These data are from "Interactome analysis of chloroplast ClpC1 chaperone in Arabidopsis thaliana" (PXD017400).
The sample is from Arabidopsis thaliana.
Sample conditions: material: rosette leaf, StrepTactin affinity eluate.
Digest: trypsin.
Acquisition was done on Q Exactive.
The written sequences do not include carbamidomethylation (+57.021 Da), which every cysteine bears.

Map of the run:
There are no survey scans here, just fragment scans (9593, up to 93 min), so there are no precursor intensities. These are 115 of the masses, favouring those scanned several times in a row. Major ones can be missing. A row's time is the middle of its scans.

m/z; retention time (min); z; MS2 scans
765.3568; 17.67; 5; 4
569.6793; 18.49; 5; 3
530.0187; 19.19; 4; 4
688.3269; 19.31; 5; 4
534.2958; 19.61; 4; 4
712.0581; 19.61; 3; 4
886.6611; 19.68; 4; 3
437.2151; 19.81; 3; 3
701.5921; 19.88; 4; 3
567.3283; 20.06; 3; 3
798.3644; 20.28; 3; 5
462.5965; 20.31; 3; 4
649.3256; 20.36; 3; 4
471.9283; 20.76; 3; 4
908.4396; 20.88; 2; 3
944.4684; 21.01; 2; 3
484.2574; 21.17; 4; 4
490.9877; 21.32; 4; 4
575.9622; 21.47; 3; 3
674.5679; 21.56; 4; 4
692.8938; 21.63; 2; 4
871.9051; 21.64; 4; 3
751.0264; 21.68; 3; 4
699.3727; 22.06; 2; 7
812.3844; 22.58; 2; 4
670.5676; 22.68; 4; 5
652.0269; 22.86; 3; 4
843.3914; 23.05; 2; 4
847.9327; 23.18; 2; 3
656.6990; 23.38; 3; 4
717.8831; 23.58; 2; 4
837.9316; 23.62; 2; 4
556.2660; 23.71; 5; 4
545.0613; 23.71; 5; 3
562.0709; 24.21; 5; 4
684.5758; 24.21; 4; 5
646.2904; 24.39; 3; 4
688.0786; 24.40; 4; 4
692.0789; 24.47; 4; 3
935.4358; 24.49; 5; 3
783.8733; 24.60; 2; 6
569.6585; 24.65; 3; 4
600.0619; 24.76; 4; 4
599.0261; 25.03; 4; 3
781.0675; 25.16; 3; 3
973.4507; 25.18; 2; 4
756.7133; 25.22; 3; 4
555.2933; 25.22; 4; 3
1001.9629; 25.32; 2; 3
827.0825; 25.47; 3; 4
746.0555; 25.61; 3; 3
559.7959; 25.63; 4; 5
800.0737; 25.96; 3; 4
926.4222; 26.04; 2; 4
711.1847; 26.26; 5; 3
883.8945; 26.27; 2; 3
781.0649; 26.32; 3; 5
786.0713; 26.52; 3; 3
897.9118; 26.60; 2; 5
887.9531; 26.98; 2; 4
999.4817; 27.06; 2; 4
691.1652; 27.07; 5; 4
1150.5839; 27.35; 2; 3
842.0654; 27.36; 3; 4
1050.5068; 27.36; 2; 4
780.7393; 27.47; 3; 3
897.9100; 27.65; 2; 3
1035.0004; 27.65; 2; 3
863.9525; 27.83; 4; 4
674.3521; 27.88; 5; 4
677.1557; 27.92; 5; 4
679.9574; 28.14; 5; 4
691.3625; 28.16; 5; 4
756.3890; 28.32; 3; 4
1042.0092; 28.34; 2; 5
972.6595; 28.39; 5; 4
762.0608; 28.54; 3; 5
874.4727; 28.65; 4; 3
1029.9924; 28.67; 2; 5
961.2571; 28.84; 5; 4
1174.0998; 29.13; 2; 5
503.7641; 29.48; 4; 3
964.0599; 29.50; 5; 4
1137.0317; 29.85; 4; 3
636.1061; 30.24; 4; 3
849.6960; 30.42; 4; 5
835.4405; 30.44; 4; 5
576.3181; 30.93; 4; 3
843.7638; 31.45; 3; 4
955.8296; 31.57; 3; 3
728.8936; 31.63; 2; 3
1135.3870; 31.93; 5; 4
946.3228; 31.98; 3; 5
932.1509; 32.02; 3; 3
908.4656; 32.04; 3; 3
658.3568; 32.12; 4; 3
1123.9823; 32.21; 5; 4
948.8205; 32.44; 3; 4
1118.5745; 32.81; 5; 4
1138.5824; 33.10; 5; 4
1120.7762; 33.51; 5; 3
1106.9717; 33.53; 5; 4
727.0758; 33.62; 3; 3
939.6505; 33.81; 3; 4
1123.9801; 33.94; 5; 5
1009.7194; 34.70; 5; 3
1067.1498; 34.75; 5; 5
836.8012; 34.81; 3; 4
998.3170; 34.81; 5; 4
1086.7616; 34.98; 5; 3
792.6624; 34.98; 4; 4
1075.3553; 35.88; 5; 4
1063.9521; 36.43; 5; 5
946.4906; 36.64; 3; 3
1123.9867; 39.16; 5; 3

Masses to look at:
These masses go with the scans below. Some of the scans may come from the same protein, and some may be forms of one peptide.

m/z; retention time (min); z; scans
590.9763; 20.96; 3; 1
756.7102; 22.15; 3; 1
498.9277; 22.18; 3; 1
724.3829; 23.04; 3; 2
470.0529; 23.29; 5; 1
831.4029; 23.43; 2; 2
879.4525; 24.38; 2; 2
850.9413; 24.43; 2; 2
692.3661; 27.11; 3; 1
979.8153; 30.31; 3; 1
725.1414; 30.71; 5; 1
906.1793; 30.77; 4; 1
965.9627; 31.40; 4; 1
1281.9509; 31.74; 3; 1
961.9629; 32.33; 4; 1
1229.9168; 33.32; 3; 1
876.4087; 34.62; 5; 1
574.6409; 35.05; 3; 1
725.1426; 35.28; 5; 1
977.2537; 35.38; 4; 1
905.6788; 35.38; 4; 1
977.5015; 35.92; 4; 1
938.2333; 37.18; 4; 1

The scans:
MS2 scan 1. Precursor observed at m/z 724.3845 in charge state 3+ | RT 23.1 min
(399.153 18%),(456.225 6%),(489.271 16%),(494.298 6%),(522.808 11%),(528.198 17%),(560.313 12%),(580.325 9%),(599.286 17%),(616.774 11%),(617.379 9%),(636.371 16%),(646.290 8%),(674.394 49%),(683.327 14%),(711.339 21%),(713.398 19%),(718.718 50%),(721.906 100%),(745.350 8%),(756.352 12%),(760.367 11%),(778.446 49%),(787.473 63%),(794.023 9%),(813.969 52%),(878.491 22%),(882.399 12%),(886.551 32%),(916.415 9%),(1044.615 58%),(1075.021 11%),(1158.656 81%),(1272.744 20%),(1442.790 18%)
Explained peaks: {"489.27": "y4", "617.38": "y5", "674.39": "y6", "787.47": "y7", "886.55": "y8", "494.30": "y9²⁺", "1044.62": "y10", "522.81": "y10²⁺", "1158.66": "y11", "636.37": "y12²⁺", "1442.79": "y14", "721.91": "y14²⁺", "778.45": "y15²⁺", "813.97": "y16²⁺", "878.49": "y17²⁺", "713.40": "y14-NH3²⁺", "399.15": "b4-NH3", "528.20": "b5-NH3", "711.34": "b7-H2O", "882.40": "b9-H2O", "718.72": "precursor-NH3³⁺"}
Likeliest peptide: QSAEEAIGNLNGTVIGKNTVR (confidence 99%)

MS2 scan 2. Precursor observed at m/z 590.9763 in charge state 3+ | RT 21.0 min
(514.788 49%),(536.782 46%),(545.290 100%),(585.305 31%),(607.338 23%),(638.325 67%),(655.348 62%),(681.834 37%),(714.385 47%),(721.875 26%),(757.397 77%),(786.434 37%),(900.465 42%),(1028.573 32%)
Explained peaks: {"545.29": "y4", "786.43": "y6", "1028.57": "y8", "514.79": "y8²⁺", "721.88": "y12²⁺", "757.40": "y13²⁺", "585.31": "precursor-NH3³⁺"}
Likeliest peptide: EKADDAIKNLQCLPR (confidence 90%)

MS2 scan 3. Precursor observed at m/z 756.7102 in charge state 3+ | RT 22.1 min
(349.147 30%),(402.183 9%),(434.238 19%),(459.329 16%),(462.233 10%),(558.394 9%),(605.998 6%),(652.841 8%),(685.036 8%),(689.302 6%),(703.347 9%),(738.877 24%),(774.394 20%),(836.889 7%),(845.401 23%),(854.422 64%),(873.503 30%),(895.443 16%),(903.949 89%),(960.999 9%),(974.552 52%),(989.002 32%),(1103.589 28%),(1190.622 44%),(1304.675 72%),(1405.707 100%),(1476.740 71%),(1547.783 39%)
Explained peaks: {"459.33": "y4", "558.39": "y5", "873.50": "y8", "974.55": "y9", "1103.59": "y10", "1190.62": "y11", "1304.68": "y12", "652.84": "y12²⁺", "1405.71": "y13", "1476.74": "y14", "738.88": "y14²⁺", "1547.78": "y15", "774.39": "y15²⁺", "854.42": "y16²⁺", "903.95": "y17²⁺", "989.00": "y19²⁺", "349.15": "b4", "462.23": "b5", "895.44": "y17-NH3²⁺", "845.40": "b9-H2O", "434.24": "a5"}
Likeliest peptide: GAYGIVCAATNSETGEEVAIKK (confidence 99%)

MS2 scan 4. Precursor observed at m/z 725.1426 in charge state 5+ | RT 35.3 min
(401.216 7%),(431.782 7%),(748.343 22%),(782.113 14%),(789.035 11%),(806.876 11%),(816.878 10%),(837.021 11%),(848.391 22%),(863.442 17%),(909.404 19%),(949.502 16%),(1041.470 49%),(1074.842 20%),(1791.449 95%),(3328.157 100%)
Explained peaks: {"863.44": "y8", "748.34": "y13²⁺", "816.88": "y14²⁺", "1041.47": "y26³⁺", "401.22": "b3", "806.88": "b13²⁺", "848.39": "b14-H2O²⁺"}
Likeliest peptide: TLWVGDLLHWM[+15.9949]DETYLHTCFSHTNEVSSVK (confidence 60%)

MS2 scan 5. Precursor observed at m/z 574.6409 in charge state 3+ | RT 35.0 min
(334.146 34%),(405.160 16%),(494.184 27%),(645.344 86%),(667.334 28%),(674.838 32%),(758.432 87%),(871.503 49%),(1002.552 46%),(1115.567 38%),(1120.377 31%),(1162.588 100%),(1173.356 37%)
Explained peaks: {"645.34": "y5", "758.43": "y6", "871.50": "y7", "1002.55": "y8", "1162.59": "y9", "674.84": "y10²⁺", "405.16": "internal-CML", "494.18": "internal-FWC"}
Likeliest peptide: LLFWCMLLGHYLR (confidence 99%)

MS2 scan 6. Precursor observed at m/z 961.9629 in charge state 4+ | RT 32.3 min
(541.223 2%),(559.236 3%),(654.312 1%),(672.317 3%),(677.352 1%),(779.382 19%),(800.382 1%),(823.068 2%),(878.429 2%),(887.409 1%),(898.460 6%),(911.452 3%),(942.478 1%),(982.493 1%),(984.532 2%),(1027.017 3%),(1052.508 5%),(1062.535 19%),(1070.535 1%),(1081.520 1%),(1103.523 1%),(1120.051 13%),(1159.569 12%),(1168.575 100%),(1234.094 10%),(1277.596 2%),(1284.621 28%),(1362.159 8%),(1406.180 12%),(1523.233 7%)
Explained peaks: {"677.35": "y6", "911.45": "y8", "982.49": "y9", "1168.58": "y10", "898.46": "y15²⁺", "1027.02": "y17²⁺", "1062.54": "y18²⁺", "1120.05": "y19²⁺", "779.38": "y20³⁺", "1234.09": "y21²⁺", "823.07": "y21³⁺", "1284.62": "y22²⁺", "1406.18": "y25²⁺", "1523.23": "y27²⁺", "559.24": "b6", "672.32": "b7", "800.38": "b8", "887.41": "b9", "1277.60": "b13", "1159.57": "y20-H2O²⁺", "541.22": "b6-H2O", "654.31": "b7-H2O"}
Likeliest peptide: SAAEEALQSFSGVTMPN[+0.9840]AEQPFRLNWASFSTGEKR (confidence 90%)

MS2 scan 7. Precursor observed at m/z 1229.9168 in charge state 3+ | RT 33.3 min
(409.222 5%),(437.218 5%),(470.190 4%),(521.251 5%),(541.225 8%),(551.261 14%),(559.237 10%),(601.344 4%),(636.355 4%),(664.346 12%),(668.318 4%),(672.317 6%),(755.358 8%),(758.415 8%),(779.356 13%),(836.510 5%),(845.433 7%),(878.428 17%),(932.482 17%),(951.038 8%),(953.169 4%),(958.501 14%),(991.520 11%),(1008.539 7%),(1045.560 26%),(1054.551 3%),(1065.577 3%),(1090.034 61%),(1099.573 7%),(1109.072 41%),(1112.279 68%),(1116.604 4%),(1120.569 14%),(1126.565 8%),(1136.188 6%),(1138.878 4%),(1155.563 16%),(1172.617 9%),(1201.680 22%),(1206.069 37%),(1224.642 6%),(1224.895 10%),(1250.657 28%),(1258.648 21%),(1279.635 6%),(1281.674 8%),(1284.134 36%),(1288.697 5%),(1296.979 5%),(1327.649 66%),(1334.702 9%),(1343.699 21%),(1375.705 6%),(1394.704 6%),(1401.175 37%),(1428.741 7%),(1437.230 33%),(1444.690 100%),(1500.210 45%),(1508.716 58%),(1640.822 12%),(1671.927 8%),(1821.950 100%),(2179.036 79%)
Compared with scan 6, this peptide measures about 157.09 Da lighter. Recurring here: that scan's b6 and b7. Moved by the same mass, divided by the ion's charge: that scan's y21²⁺ to 1155.56 (y20²⁺ here), y22²⁺ to 1206.07 (y21²⁺ here), y25²⁺ to 1327.65 (y24²⁺ here), y27²⁺ to 1444.69 (y26²⁺ here).
Explained peaks: {"521.25": "y5", "668.32": "y6", "755.36": "y7", "2179.04": "y19", "1090.03": "y19²⁺", "1155.56": "y20²⁺", "1206.07": "y21²⁺", "1284.13": "y23²⁺", "1327.65": "y24²⁺", "1401.18": "y25²⁺", "1444.69": "y26²⁺", "1508.72": "y27²⁺", "559.24": "b6", "672.32": "b7", "1500.21": "y27-NH3²⁺", "470.19": "b5-H2O", "541.23": "b6-H2O"}
Likeliest peptide: SAAEEALQSFSGVTMPNAEQPFRLNWASFSTGEK (confidence 90%)

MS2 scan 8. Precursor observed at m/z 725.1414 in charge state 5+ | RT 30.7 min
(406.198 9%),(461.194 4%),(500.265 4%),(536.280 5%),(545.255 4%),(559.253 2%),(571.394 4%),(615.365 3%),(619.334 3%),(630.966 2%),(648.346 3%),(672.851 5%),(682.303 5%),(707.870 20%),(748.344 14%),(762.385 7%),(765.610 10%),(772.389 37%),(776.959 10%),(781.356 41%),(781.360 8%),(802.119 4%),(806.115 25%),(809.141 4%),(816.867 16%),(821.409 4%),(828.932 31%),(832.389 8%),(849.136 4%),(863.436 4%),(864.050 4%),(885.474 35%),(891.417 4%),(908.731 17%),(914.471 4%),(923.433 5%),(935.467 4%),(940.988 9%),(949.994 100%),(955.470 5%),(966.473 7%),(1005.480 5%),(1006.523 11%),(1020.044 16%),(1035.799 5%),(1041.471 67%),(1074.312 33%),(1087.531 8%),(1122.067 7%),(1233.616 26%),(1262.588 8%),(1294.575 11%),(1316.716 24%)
Explained peaks: {"648.35": "y6", "762.39": "y7", "863.44": "y8", "1087.53": "y10", "748.34": "y13²⁺", "816.87": "y14²⁺", "1005.48": "y17²⁺", "908.73": "y22³⁺", "1041.47": "y26³⁺"}
Likeliest peptide: TLWVGDLLHWM[+15.9949]DETYLHTCFSHTNEVSSVK (confidence 90%)

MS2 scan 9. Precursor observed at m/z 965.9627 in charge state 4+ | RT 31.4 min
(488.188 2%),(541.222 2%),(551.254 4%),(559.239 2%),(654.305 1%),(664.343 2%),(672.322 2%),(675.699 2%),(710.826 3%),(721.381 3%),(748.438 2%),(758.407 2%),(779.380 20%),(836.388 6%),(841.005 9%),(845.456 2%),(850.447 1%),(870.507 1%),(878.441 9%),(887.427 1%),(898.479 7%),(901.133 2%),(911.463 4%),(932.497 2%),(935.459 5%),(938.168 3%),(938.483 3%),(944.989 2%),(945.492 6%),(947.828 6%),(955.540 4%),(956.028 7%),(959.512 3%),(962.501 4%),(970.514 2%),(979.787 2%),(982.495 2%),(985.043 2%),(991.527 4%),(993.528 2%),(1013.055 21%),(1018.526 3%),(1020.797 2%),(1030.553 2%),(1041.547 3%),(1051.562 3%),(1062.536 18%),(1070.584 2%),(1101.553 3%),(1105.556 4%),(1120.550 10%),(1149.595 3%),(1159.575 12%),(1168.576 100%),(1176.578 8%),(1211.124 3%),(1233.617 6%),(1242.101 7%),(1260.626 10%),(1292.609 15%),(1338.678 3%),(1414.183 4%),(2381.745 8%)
Against scan 6, the neutral mass is about 16.00 Da heavier. Recurring here: that scan's b6, b7, b9, y8, y9, y10, y15²⁺ and y18²⁺. Shifted by that mass, divided by the ion's charge: that scan's y21²⁺ to 1242.10, y22²⁺ to 1292.61, y25²⁺ to 1414.18.
Explained peaks: {"911.46": "y8", "982.50": "y9", "1168.58": "y10", "898.48": "y15²⁺", "962.50": "y16²⁺", "1062.54": "y18²⁺", "1176.58": "y20²⁺", "1242.10": "y21²⁺", "1292.61": "y22²⁺", "1414.18": "y25²⁺", "1101.55": "y29³⁺", "559.24": "b6", "672.32": "b7", "887.43": "b9", "1018.53": "y17-NH3²⁺", "541.22": "b6-H2O", "654.31": "b7-H2O"}
Likeliest peptide: SAAEEALQSFSGVTMP[+15.9949]N[+0.9840]AEQPFRLNWASFSTGEKR (confidence 55%); alternatively SAAEEALQSFSGVTM[+15.9949]PN[+0.9840]AEQPFRLNWASFSTGEKR (confidence 30%)
The doubt is over which residue is modified.

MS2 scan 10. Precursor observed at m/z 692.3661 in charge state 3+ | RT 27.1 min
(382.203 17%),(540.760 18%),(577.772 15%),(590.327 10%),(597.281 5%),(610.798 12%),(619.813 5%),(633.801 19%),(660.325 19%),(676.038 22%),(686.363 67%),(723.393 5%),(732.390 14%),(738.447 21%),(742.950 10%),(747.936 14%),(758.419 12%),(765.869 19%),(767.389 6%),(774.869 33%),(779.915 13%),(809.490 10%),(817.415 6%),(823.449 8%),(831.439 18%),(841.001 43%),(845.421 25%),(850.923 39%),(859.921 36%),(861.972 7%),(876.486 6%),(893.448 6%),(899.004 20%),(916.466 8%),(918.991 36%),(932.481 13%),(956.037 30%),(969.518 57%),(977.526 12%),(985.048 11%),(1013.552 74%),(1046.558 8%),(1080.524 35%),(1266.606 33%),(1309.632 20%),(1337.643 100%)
Explained peaks: {"738.45": "y7", "809.49": "y8", "918.99": "y16²⁺", "969.52": "y17²⁺", "1080.52": "b9", "540.76": "b9²⁺", "1266.61": "b10", "633.80": "b10²⁺", "1337.64": "b11", "774.87": "b13²⁺", "859.92": "b15²⁺", "916.47": "b16²⁺", "660.33": "b11-H2O²⁺", "765.87": "b13-H2O²⁺", "850.92": "b15-H2O²⁺", "686.36": "precursor-H2O³⁺"}
Likeliest peptide: HTDWVRDVAWAPNLGLPK (confidence 90%)

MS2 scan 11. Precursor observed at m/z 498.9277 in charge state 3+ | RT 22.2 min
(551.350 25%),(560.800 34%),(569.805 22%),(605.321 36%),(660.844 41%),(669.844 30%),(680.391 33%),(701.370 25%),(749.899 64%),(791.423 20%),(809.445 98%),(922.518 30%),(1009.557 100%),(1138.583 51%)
Explained peaks: {"551.35": "y4", "680.39": "y5", "809.45": "y6", "922.52": "y7", "1009.56": "y8", "1138.58": "y9", "569.81": "y9²⁺", "605.32": "y10²⁺", "669.84": "y11²⁺", "791.42": "y6-H2O", "560.80": "y9-H2O²⁺", "660.84": "y11-H2O²⁺"}
Likeliest peptide: GVEAESIEELYKK (confidence 99%)

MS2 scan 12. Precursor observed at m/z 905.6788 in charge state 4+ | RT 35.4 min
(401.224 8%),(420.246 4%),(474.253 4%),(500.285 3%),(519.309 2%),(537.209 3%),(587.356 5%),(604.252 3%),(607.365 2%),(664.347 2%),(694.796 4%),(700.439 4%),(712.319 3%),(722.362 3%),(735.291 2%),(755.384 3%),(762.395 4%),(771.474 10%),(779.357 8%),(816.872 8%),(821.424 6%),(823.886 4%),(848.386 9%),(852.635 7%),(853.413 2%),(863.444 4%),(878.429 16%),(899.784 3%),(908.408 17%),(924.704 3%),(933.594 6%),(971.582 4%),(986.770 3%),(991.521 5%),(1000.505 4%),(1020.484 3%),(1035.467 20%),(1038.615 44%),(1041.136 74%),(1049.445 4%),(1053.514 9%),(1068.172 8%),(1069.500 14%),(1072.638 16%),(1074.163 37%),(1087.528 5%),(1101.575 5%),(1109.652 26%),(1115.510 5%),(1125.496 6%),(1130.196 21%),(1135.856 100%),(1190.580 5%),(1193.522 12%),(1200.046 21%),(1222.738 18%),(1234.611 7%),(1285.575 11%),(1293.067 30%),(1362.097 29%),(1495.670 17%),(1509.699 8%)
Explained peaks: none
Likeliest peptide: no reliable match

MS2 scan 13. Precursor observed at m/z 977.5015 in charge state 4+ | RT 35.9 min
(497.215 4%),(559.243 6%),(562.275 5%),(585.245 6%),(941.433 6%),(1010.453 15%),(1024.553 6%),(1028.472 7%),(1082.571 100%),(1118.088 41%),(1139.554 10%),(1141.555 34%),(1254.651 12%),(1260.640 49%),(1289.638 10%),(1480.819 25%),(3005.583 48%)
Explained peaks: {"1024.55": "y9", "1254.65": "y11", "1480.82": "y13", "1082.57": "y20²⁺", "1118.09": "y21²⁺", "1260.64": "y24²⁺", "559.24": "b5", "941.43": "b9", "1028.47": "b10", "1141.56": "b11", "1010.45": "b10-H2O", "562.28": "b11-H2O²⁺"}
Likeliest peptide: RASEN[+0.9840]GPDLSIFVGDLAPDVSDAVLLETFAGRYPSVK (confidence 85%)

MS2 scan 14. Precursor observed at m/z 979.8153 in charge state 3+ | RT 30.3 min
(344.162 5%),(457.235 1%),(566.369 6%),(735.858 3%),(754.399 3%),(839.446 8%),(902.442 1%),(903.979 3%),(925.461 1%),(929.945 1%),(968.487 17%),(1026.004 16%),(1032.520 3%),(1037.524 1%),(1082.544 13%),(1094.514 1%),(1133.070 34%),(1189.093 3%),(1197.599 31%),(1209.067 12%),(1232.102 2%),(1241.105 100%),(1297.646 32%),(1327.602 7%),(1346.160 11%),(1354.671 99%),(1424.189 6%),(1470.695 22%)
Explained peaks: {"754.40": "y13²⁺", "839.45": "y15²⁺", "903.98": "y16²⁺", "968.49": "y17²⁺", "1026.00": "y18²⁺", "1082.54": "y19²⁺", "1133.07": "y20²⁺", "1197.60": "y21²⁺", "1241.11": "y22²⁺", "1297.65": "y23²⁺", "1354.67": "y24²⁺", "344.16": "b3", "457.24": "b4", "1189.09": "y21-NH3²⁺", "1232.10": "y22-H2O²⁺", "1346.16": "y24-NH3²⁺"}
Likeliest peptide: TQNLSETIDEEGLGRVSSEAQEYILR (confidence 90%)

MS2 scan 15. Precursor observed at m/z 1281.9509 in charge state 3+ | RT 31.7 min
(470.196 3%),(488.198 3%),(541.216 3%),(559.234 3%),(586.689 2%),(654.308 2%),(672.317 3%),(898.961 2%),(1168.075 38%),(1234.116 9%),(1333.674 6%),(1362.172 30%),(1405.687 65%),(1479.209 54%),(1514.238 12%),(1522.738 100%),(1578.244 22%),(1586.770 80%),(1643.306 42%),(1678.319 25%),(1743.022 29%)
Compared with scan 6, the neutral mass is about 0.99 Da lighter. The peaks in common include that scan's b6 and b7. Moved by the same mass, divided by the ion's charge: scan 6's y25²⁺ to 1405.69, y27²⁺ to 1522.74.
Explained peaks: {"1168.08": "y20²⁺", "1333.67": "y23²⁺", "1362.17": "y24²⁺", "1405.69": "y25²⁺", "1479.21": "y26²⁺", "1522.74": "y27²⁺", "1586.77": "y28²⁺", "1643.31": "y29²⁺", "488.20": "b5", "559.23": "b6", "672.32": "b7", "1514.24": "y27-NH3²⁺", "1578.24": "y28-NH3²⁺", "541.22": "b6-H2O", "654.31": "b7-H2O"}
Likeliest peptide: SAAEEALQSFSGVTMPNAEQPFRLNWASFSTGEKR (confidence 90%)

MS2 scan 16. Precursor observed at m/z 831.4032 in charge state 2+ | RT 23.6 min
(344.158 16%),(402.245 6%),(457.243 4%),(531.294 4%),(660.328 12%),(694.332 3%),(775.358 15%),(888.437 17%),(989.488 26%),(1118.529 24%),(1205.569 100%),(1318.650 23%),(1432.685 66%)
Explained peaks: {"402.25": "y4", "531.29": "y5", "660.33": "y6", "775.36": "y7", "888.44": "y8", "989.49": "y9", "1118.53": "y10", "1205.57": "y11", "1318.65": "y12", "1432.69": "y13", "344.16": "b3", "457.24": "b4"}
Likeliest peptide: TQNLSETIDEEGLGR (confidence 99%)

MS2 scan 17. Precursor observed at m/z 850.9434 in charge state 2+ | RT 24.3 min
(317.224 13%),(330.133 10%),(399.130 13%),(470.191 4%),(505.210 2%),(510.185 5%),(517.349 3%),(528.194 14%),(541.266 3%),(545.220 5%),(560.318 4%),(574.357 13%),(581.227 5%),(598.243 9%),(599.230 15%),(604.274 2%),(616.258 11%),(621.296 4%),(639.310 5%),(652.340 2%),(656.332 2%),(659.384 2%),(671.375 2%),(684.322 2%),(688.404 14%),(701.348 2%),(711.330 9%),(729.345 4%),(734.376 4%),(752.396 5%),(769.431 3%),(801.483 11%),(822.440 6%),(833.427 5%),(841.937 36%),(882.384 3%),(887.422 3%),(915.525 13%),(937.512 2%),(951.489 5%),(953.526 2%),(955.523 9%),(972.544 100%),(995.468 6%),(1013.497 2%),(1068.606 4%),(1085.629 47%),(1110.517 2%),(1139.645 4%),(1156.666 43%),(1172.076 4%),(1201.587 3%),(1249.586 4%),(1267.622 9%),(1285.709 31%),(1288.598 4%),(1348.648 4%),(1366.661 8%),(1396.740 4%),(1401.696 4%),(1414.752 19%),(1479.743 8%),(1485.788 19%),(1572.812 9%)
Compared with scan 1, the neutral mass is about 470.26 Da lighter. Shifted by that mass: scan 1's y10 to 574.36 (y6 here), y11 to 688.40 (y7 here), y14 to 972.54 (y10 here).
Explained peaks: {"574.36": "y6", "688.40": "y7", "801.48": "y8", "915.53": "y9", "972.54": "y10", "1085.63": "y11", "1156.67": "y12", "1285.71": "y13", "1414.75": "y14", "1485.79": "y15", "1572.81": "y16", "545.22": "b5", "616.26": "b6", "729.35": "b7", "1013.50": "b10", "671.38": "y7-NH3", "955.52": "y10-NH3", "1068.61": "y11-NH3", "1139.65": "y12-NH3", "1396.74": "y14-H2O", "528.19": "b5-NH3", "598.24": "b6-H2O", "599.23": "b6-NH3", "711.33": "b7-H2O", "995.47": "b10-H2O", "1110.52": "b11-NH3", "1366.66": "b14-H2O", "1479.74": "b15-H2O", "701.35": "a7", "841.94": "precursor-H2O²⁺"}
Likeliest peptide: QSAEEAIGNLNGTVIGK (confidence 99%)

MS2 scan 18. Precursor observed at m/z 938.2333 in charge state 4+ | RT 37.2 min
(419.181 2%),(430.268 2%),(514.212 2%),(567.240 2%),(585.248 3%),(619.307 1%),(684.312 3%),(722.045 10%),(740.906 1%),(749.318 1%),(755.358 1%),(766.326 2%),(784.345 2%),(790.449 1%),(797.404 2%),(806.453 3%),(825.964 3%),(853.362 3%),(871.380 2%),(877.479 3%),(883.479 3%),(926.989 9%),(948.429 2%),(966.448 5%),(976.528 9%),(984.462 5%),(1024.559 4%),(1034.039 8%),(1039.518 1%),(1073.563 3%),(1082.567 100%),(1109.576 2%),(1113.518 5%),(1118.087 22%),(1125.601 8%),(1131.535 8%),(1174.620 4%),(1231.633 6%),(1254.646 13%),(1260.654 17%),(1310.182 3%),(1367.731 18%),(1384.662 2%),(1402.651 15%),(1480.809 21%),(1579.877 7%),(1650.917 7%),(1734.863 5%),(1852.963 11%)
Relative to scan 13, the neutral mass is about 157.07 Da lighter. Recurring here: that scan's y9, y11, y13, y20²⁺, y21²⁺ and y24²⁺. Shifted by that mass: scan 13's b9 to 784.35 (b8 here), b10 to 871.38 (b9 here), b11 to 984.46 (b10 here).
Explained peaks: {"430.27": "y4", "806.45": "y7", "877.48": "y8", "1024.56": "y9", "1125.60": "y10", "1254.65": "y11", "1367.73": "y12", "1480.81": "y13", "740.91": "y13²⁺", "1579.88": "y14", "790.45": "y14²⁺", "1650.92": "y15", "825.96": "y15²⁺", "883.48": "y16²⁺", "1852.96": "y17", "926.99": "y17²⁺", "976.53": "y18²⁺", "1034.04": "y19²⁺", "1082.57": "y20²⁺", "722.05": "y20³⁺", "1118.09": "y21²⁺", "1174.62": "y22²⁺", "1260.65": "y24²⁺", "1310.18": "y25²⁺", "784.35": "b8", "871.38": "b9", "984.46": "b10", "1131.54": "b11", "1402.65": "b14", "619.31": "y11-NH3²⁺", "1073.56": "y20-H2O²⁺", "1109.58": "y21-NH3²⁺", "766.33": "b8-H2O", "853.36": "b9-H2O", "966.45": "b10-H2O", "1113.52": "b11-H2O", "514.21": "internal-PDVSD", "585.25": "internal-PDVSDA"}
Likeliest peptide: ASENGPDLSIFVGDLAPDVSDAVLLETFAGRYPSVK (confidence 99%)

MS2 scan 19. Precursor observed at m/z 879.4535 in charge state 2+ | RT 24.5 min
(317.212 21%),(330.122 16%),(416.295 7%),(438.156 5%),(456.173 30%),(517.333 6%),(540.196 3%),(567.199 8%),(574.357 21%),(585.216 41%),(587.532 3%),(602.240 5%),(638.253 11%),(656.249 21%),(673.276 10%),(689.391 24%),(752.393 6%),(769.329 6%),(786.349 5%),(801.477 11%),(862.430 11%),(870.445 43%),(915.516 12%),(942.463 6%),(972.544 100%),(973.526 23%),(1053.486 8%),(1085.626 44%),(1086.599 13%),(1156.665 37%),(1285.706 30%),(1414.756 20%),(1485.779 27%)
Explained peaks: none
Likeliest peptide: none found

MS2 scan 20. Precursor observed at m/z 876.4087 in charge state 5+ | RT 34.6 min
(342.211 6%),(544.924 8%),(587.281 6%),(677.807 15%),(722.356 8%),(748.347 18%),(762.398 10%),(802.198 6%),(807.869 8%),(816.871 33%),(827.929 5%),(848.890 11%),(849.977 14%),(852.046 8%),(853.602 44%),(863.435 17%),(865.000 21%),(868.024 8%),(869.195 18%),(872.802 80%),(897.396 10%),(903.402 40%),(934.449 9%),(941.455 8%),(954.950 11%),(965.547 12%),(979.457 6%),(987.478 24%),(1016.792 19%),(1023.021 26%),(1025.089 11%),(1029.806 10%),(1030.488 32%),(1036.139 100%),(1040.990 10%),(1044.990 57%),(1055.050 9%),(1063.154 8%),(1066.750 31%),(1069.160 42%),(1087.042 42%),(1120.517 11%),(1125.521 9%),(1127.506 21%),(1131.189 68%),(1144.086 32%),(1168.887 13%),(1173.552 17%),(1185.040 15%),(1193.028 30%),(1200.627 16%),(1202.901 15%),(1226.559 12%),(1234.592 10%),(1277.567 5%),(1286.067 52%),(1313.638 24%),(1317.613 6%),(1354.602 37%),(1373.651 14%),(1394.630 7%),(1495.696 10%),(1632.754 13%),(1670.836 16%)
Compared with scan 8, the neutral mass is about 756.34 Da heavier. The peaks in common include that scan's y7, y8, y13²⁺ and y14²⁺.
Explained peaks: {"762.40": "y7", "863.44": "y8", "1234.59": "y11", "1394.63": "y12", "1495.70": "y13", "748.35": "y13²⁺", "1632.75": "y14", "816.87": "y14²⁺", "544.92": "y14³⁺", "954.95": "y16²⁺", "1127.51": "y19²⁺", "1193.03": "y20²⁺", "1286.07": "y21²⁺", "1354.60": "y22²⁺", "903.40": "y22³⁺", "1036.14": "y26³⁺", "1069.16": "y27³⁺", "1131.19": "y28³⁺", "1168.89": "y29³⁺", "853.60": "y37⁵⁺", "865.00": "y38⁵⁺", "987.48": "b11", "1173.55": "b12", "587.28": "b12²⁺", "1670.84": "b17", "1120.52": "b21²⁺", "1185.04": "b22²⁺", "1373.65": "b25²⁺", "807.87": "y14-H2O²⁺", "1277.57": "y21-NH3²⁺", "1226.56": "b23-H2O²⁺", "872.80": "precursor-H2O⁵⁺"}
Likeliest peptide: GGSGGDDVKTLWVGDLLHWMDETYLHTCFSHTNEVSSVK (confidence 90%)

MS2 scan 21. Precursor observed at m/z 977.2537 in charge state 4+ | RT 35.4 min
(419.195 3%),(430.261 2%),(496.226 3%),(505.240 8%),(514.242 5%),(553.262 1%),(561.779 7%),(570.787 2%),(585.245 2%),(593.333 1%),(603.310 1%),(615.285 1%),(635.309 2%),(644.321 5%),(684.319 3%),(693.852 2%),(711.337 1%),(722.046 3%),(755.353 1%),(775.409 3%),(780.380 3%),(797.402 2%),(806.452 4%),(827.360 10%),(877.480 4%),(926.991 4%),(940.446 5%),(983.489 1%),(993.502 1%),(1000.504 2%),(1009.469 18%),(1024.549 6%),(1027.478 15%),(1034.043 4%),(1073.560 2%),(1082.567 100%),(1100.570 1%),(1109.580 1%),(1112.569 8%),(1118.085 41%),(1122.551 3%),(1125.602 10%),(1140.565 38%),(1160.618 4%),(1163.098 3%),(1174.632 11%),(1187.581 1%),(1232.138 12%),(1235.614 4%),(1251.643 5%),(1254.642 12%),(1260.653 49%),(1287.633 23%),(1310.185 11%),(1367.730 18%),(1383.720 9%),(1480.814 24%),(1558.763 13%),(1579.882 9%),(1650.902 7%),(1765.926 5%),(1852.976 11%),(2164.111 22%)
Relative to scan 13, this peptide measures about 0.99 Da lighter. Shared peaks include scan 13's y9, y11, y13, y20²⁺, y21²⁺ and y24²⁺. Shifted by that mass: that scan's b9 to 940.45, b10 to 1027.48, b11 to 1140.57.
Explained peaks: {"430.26": "y4", "593.33": "y5", "806.45": "y7", "877.48": "y8", "1024.55": "y9", "1125.60": "y10", "1254.64": "y11", "1367.73": "y12", "1480.81": "y13", "1579.88": "y14", "1650.90": "y15", "1765.93": "y16", "1852.98": "y17", "926.99": "y17²⁺", "1034.04": "y19²⁺", "2164.11": "y20", "1082.57": "y20²⁺", "722.05": "y20³⁺", "1118.09": "y21²⁺", "1174.63": "y22²⁺", "1232.14": "y23²⁺", "1260.65": "y24²⁺", "1310.19": "y25²⁺", "1383.72": "y26²⁺", "615.29": "b6", "827.36": "b8", "940.45": "b9", "1027.48": "b10", "514.24": "b10²⁺", "1140.57": "b11", "570.79": "b11²⁺", "1287.63": "b12", "644.32": "b12²⁺", "693.85": "b13²⁺", "1558.76": "b15", "1073.56": "y20-H2O²⁺", "1109.58": "y21-NH3²⁺", "1251.64": "y24-H2O²⁺", "1009.47": "b10-H2O", "505.24": "b10-H2O²⁺", "1122.55": "b11-H2O", "561.78": "b11-H2O²⁺", "635.31": "b12-H2O²⁺", "1112.57": "a11", "419.20": "internal-FVGD"}
Likeliest peptide: RASENGPDLSIFVGDLAPDVSDAVLLETFAGRYPSVK (confidence 99%)

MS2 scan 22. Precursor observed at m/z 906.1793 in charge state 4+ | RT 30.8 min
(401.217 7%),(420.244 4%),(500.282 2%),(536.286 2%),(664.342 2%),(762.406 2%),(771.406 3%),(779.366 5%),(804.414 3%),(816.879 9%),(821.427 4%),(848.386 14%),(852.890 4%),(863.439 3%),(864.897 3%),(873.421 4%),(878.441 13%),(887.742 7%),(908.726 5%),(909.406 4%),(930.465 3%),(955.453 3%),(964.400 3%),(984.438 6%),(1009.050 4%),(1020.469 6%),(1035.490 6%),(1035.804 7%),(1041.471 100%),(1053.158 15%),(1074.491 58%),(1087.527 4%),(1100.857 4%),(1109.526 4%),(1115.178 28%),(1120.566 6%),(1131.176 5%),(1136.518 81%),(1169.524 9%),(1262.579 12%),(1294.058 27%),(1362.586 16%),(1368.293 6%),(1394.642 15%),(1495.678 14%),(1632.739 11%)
The same neutral mass as scan 8, in a different charge state and at about the same time. Shared peaks include scan 8's y8, y10, y14²⁺, y22³⁺ and y26³⁺.
Explained peaks: {"420.24": "y4", "762.41": "y7", "863.44": "y8", "1087.53": "y10", "1394.64": "y12", "1495.68": "y13", "1632.74": "y14", "816.88": "y14²⁺", "873.42": "y15²⁺", "1294.06": "y21²⁺", "1362.59": "y22²⁺", "908.73": "y22³⁺", "1041.47": "y26³⁺", "1074.49": "y27³⁺", "1136.52": "y28³⁺", "401.22": "b3", "500.28": "b4", "864.90": "y15-NH3²⁺", "848.39": "b14-H2O²⁺"}
Likeliest peptide: TLWVGDLLHWM[+15.9949]DETYLHTCFSHTNEVSSVK (confidence 90%)

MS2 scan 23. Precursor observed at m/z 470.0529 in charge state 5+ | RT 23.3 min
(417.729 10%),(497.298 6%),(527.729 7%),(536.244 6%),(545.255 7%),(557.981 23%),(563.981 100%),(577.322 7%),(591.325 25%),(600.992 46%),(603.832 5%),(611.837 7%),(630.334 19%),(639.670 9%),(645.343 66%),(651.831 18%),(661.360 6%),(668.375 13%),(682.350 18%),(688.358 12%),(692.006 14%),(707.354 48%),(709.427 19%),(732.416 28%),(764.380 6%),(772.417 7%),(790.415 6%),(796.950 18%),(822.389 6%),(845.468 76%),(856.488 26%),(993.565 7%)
Explained peaks: {"709.43": "y6", "856.49": "y7", "993.57": "y8", "611.84": "y10²⁺", "668.38": "y11²⁺", "732.42": "y12²⁺", "796.95": "y13²⁺", "845.47": "y14²⁺", "563.98": "y14³⁺", "645.34": "y16³⁺", "688.36": "y17³⁺", "707.35": "y18³⁺"}
Likeliest peptide: LLGEDEPEKLQTHFSAYIKK (confidence 99%)

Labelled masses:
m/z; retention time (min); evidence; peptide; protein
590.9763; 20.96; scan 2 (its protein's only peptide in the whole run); EKADDAIKNLQCLPR; SPS1 (rests on one peptide)
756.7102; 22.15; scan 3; GAYGIVCAATNSETGEEVAIKK; MPK4
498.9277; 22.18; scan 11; GVEAESIEELYKK; RPL5A
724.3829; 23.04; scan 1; QSAEEAIGNLNGTVIGKNTVR; RBP47A
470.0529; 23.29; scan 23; LLGEDEPEKLQTHFSAYIKK; RPL5A (or a close relative)
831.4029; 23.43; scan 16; TQNLSETIDEEGLGR; MAR-binding filament-like protein (O82329)
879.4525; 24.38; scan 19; no label; -
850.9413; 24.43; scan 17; QSAEEAIGNLNGTVIGK; RBP47A
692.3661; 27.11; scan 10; HTDWVRDVAWAPNLGLPK; SEC13A (or a close relative)
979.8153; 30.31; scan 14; TQNLSETIDEEGLGRVSSEAQEYILR; MAR-binding filament-like protein (O82329)
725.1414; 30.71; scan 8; TLWVGDLLHWM[+15.9949]DETYLHTCFSHTNEVSSVK; RBP47A
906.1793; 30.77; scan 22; TLWVGDLLHWM[+15.9949]DETYLHTCFSHTNEVSSVK; RBP47A
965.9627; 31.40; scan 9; SAAEEALQSFSGVTMP[+15.9949]N[+0.9840]AEQPFRLNWASFSTGEKR (site uncertain); RBP47A
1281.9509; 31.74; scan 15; SAAEEALQSFSGVTMPNAEQPFRLNWASFSTGEKR; RBP47A
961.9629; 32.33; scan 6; SAAEEALQSFSGVTMPN[+0.9840]AEQPFRLNWASFSTGEKR; RBP47A
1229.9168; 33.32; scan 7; SAAEEALQSFSGVTMPNAEQPFRLNWASFSTGEK; RBP47A
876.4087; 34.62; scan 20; GGSGGDDVKTLWVGDLLHWMDETYLHTCFSHTNEVSSVK; RBP47A
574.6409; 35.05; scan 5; LLFWCMLLGHYLR; MAR-binding filament-like protein (O82329)
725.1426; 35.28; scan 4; TLWVGDLLHWM[+15.9949]DETYLHTCFSHTNEVSSVK (uncertain); RBP47A, if the peptide is right
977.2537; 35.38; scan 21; RASENGPDLSIFVGDLAPDVSDAVLLETFAGRYPSVK; RBP47A
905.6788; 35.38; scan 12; no label; -
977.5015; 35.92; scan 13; RASEN[+0.9840]GPDLSIFVGDLAPDVSDAVLLETFAGRYPSVK; RBP47A
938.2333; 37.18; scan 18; ASENGPDLSIFVGDLAPDVSDAVLLETFAGRYPSVK; RBP47A

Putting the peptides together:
- Scans 1, 6, 7, 8, 9, 13, 15, 17, 18, 20, 21 and 22: 8 peptides of Polyadenylate-binding protein RBP47A (RBP47A, F4I3B3). These scans cover residues 111-149, 171-241 and 373-393 of its 445 residues. Scan 4 may belong here too.
- Scans 5, 14 and 16: 3 peptides of MAR-binding filament-like protein (At2g14910, O82329). These scans cover residues 199-224 and 349-361 of its 386 residues.
- Scans 11 and 23: 2 peptides of Large ribosomal subunit protein uL18z (RPL5A, Q8LBI1). These scans cover residues 209-241 of its 301 residues. 1 of the peptides could also come from a close relative.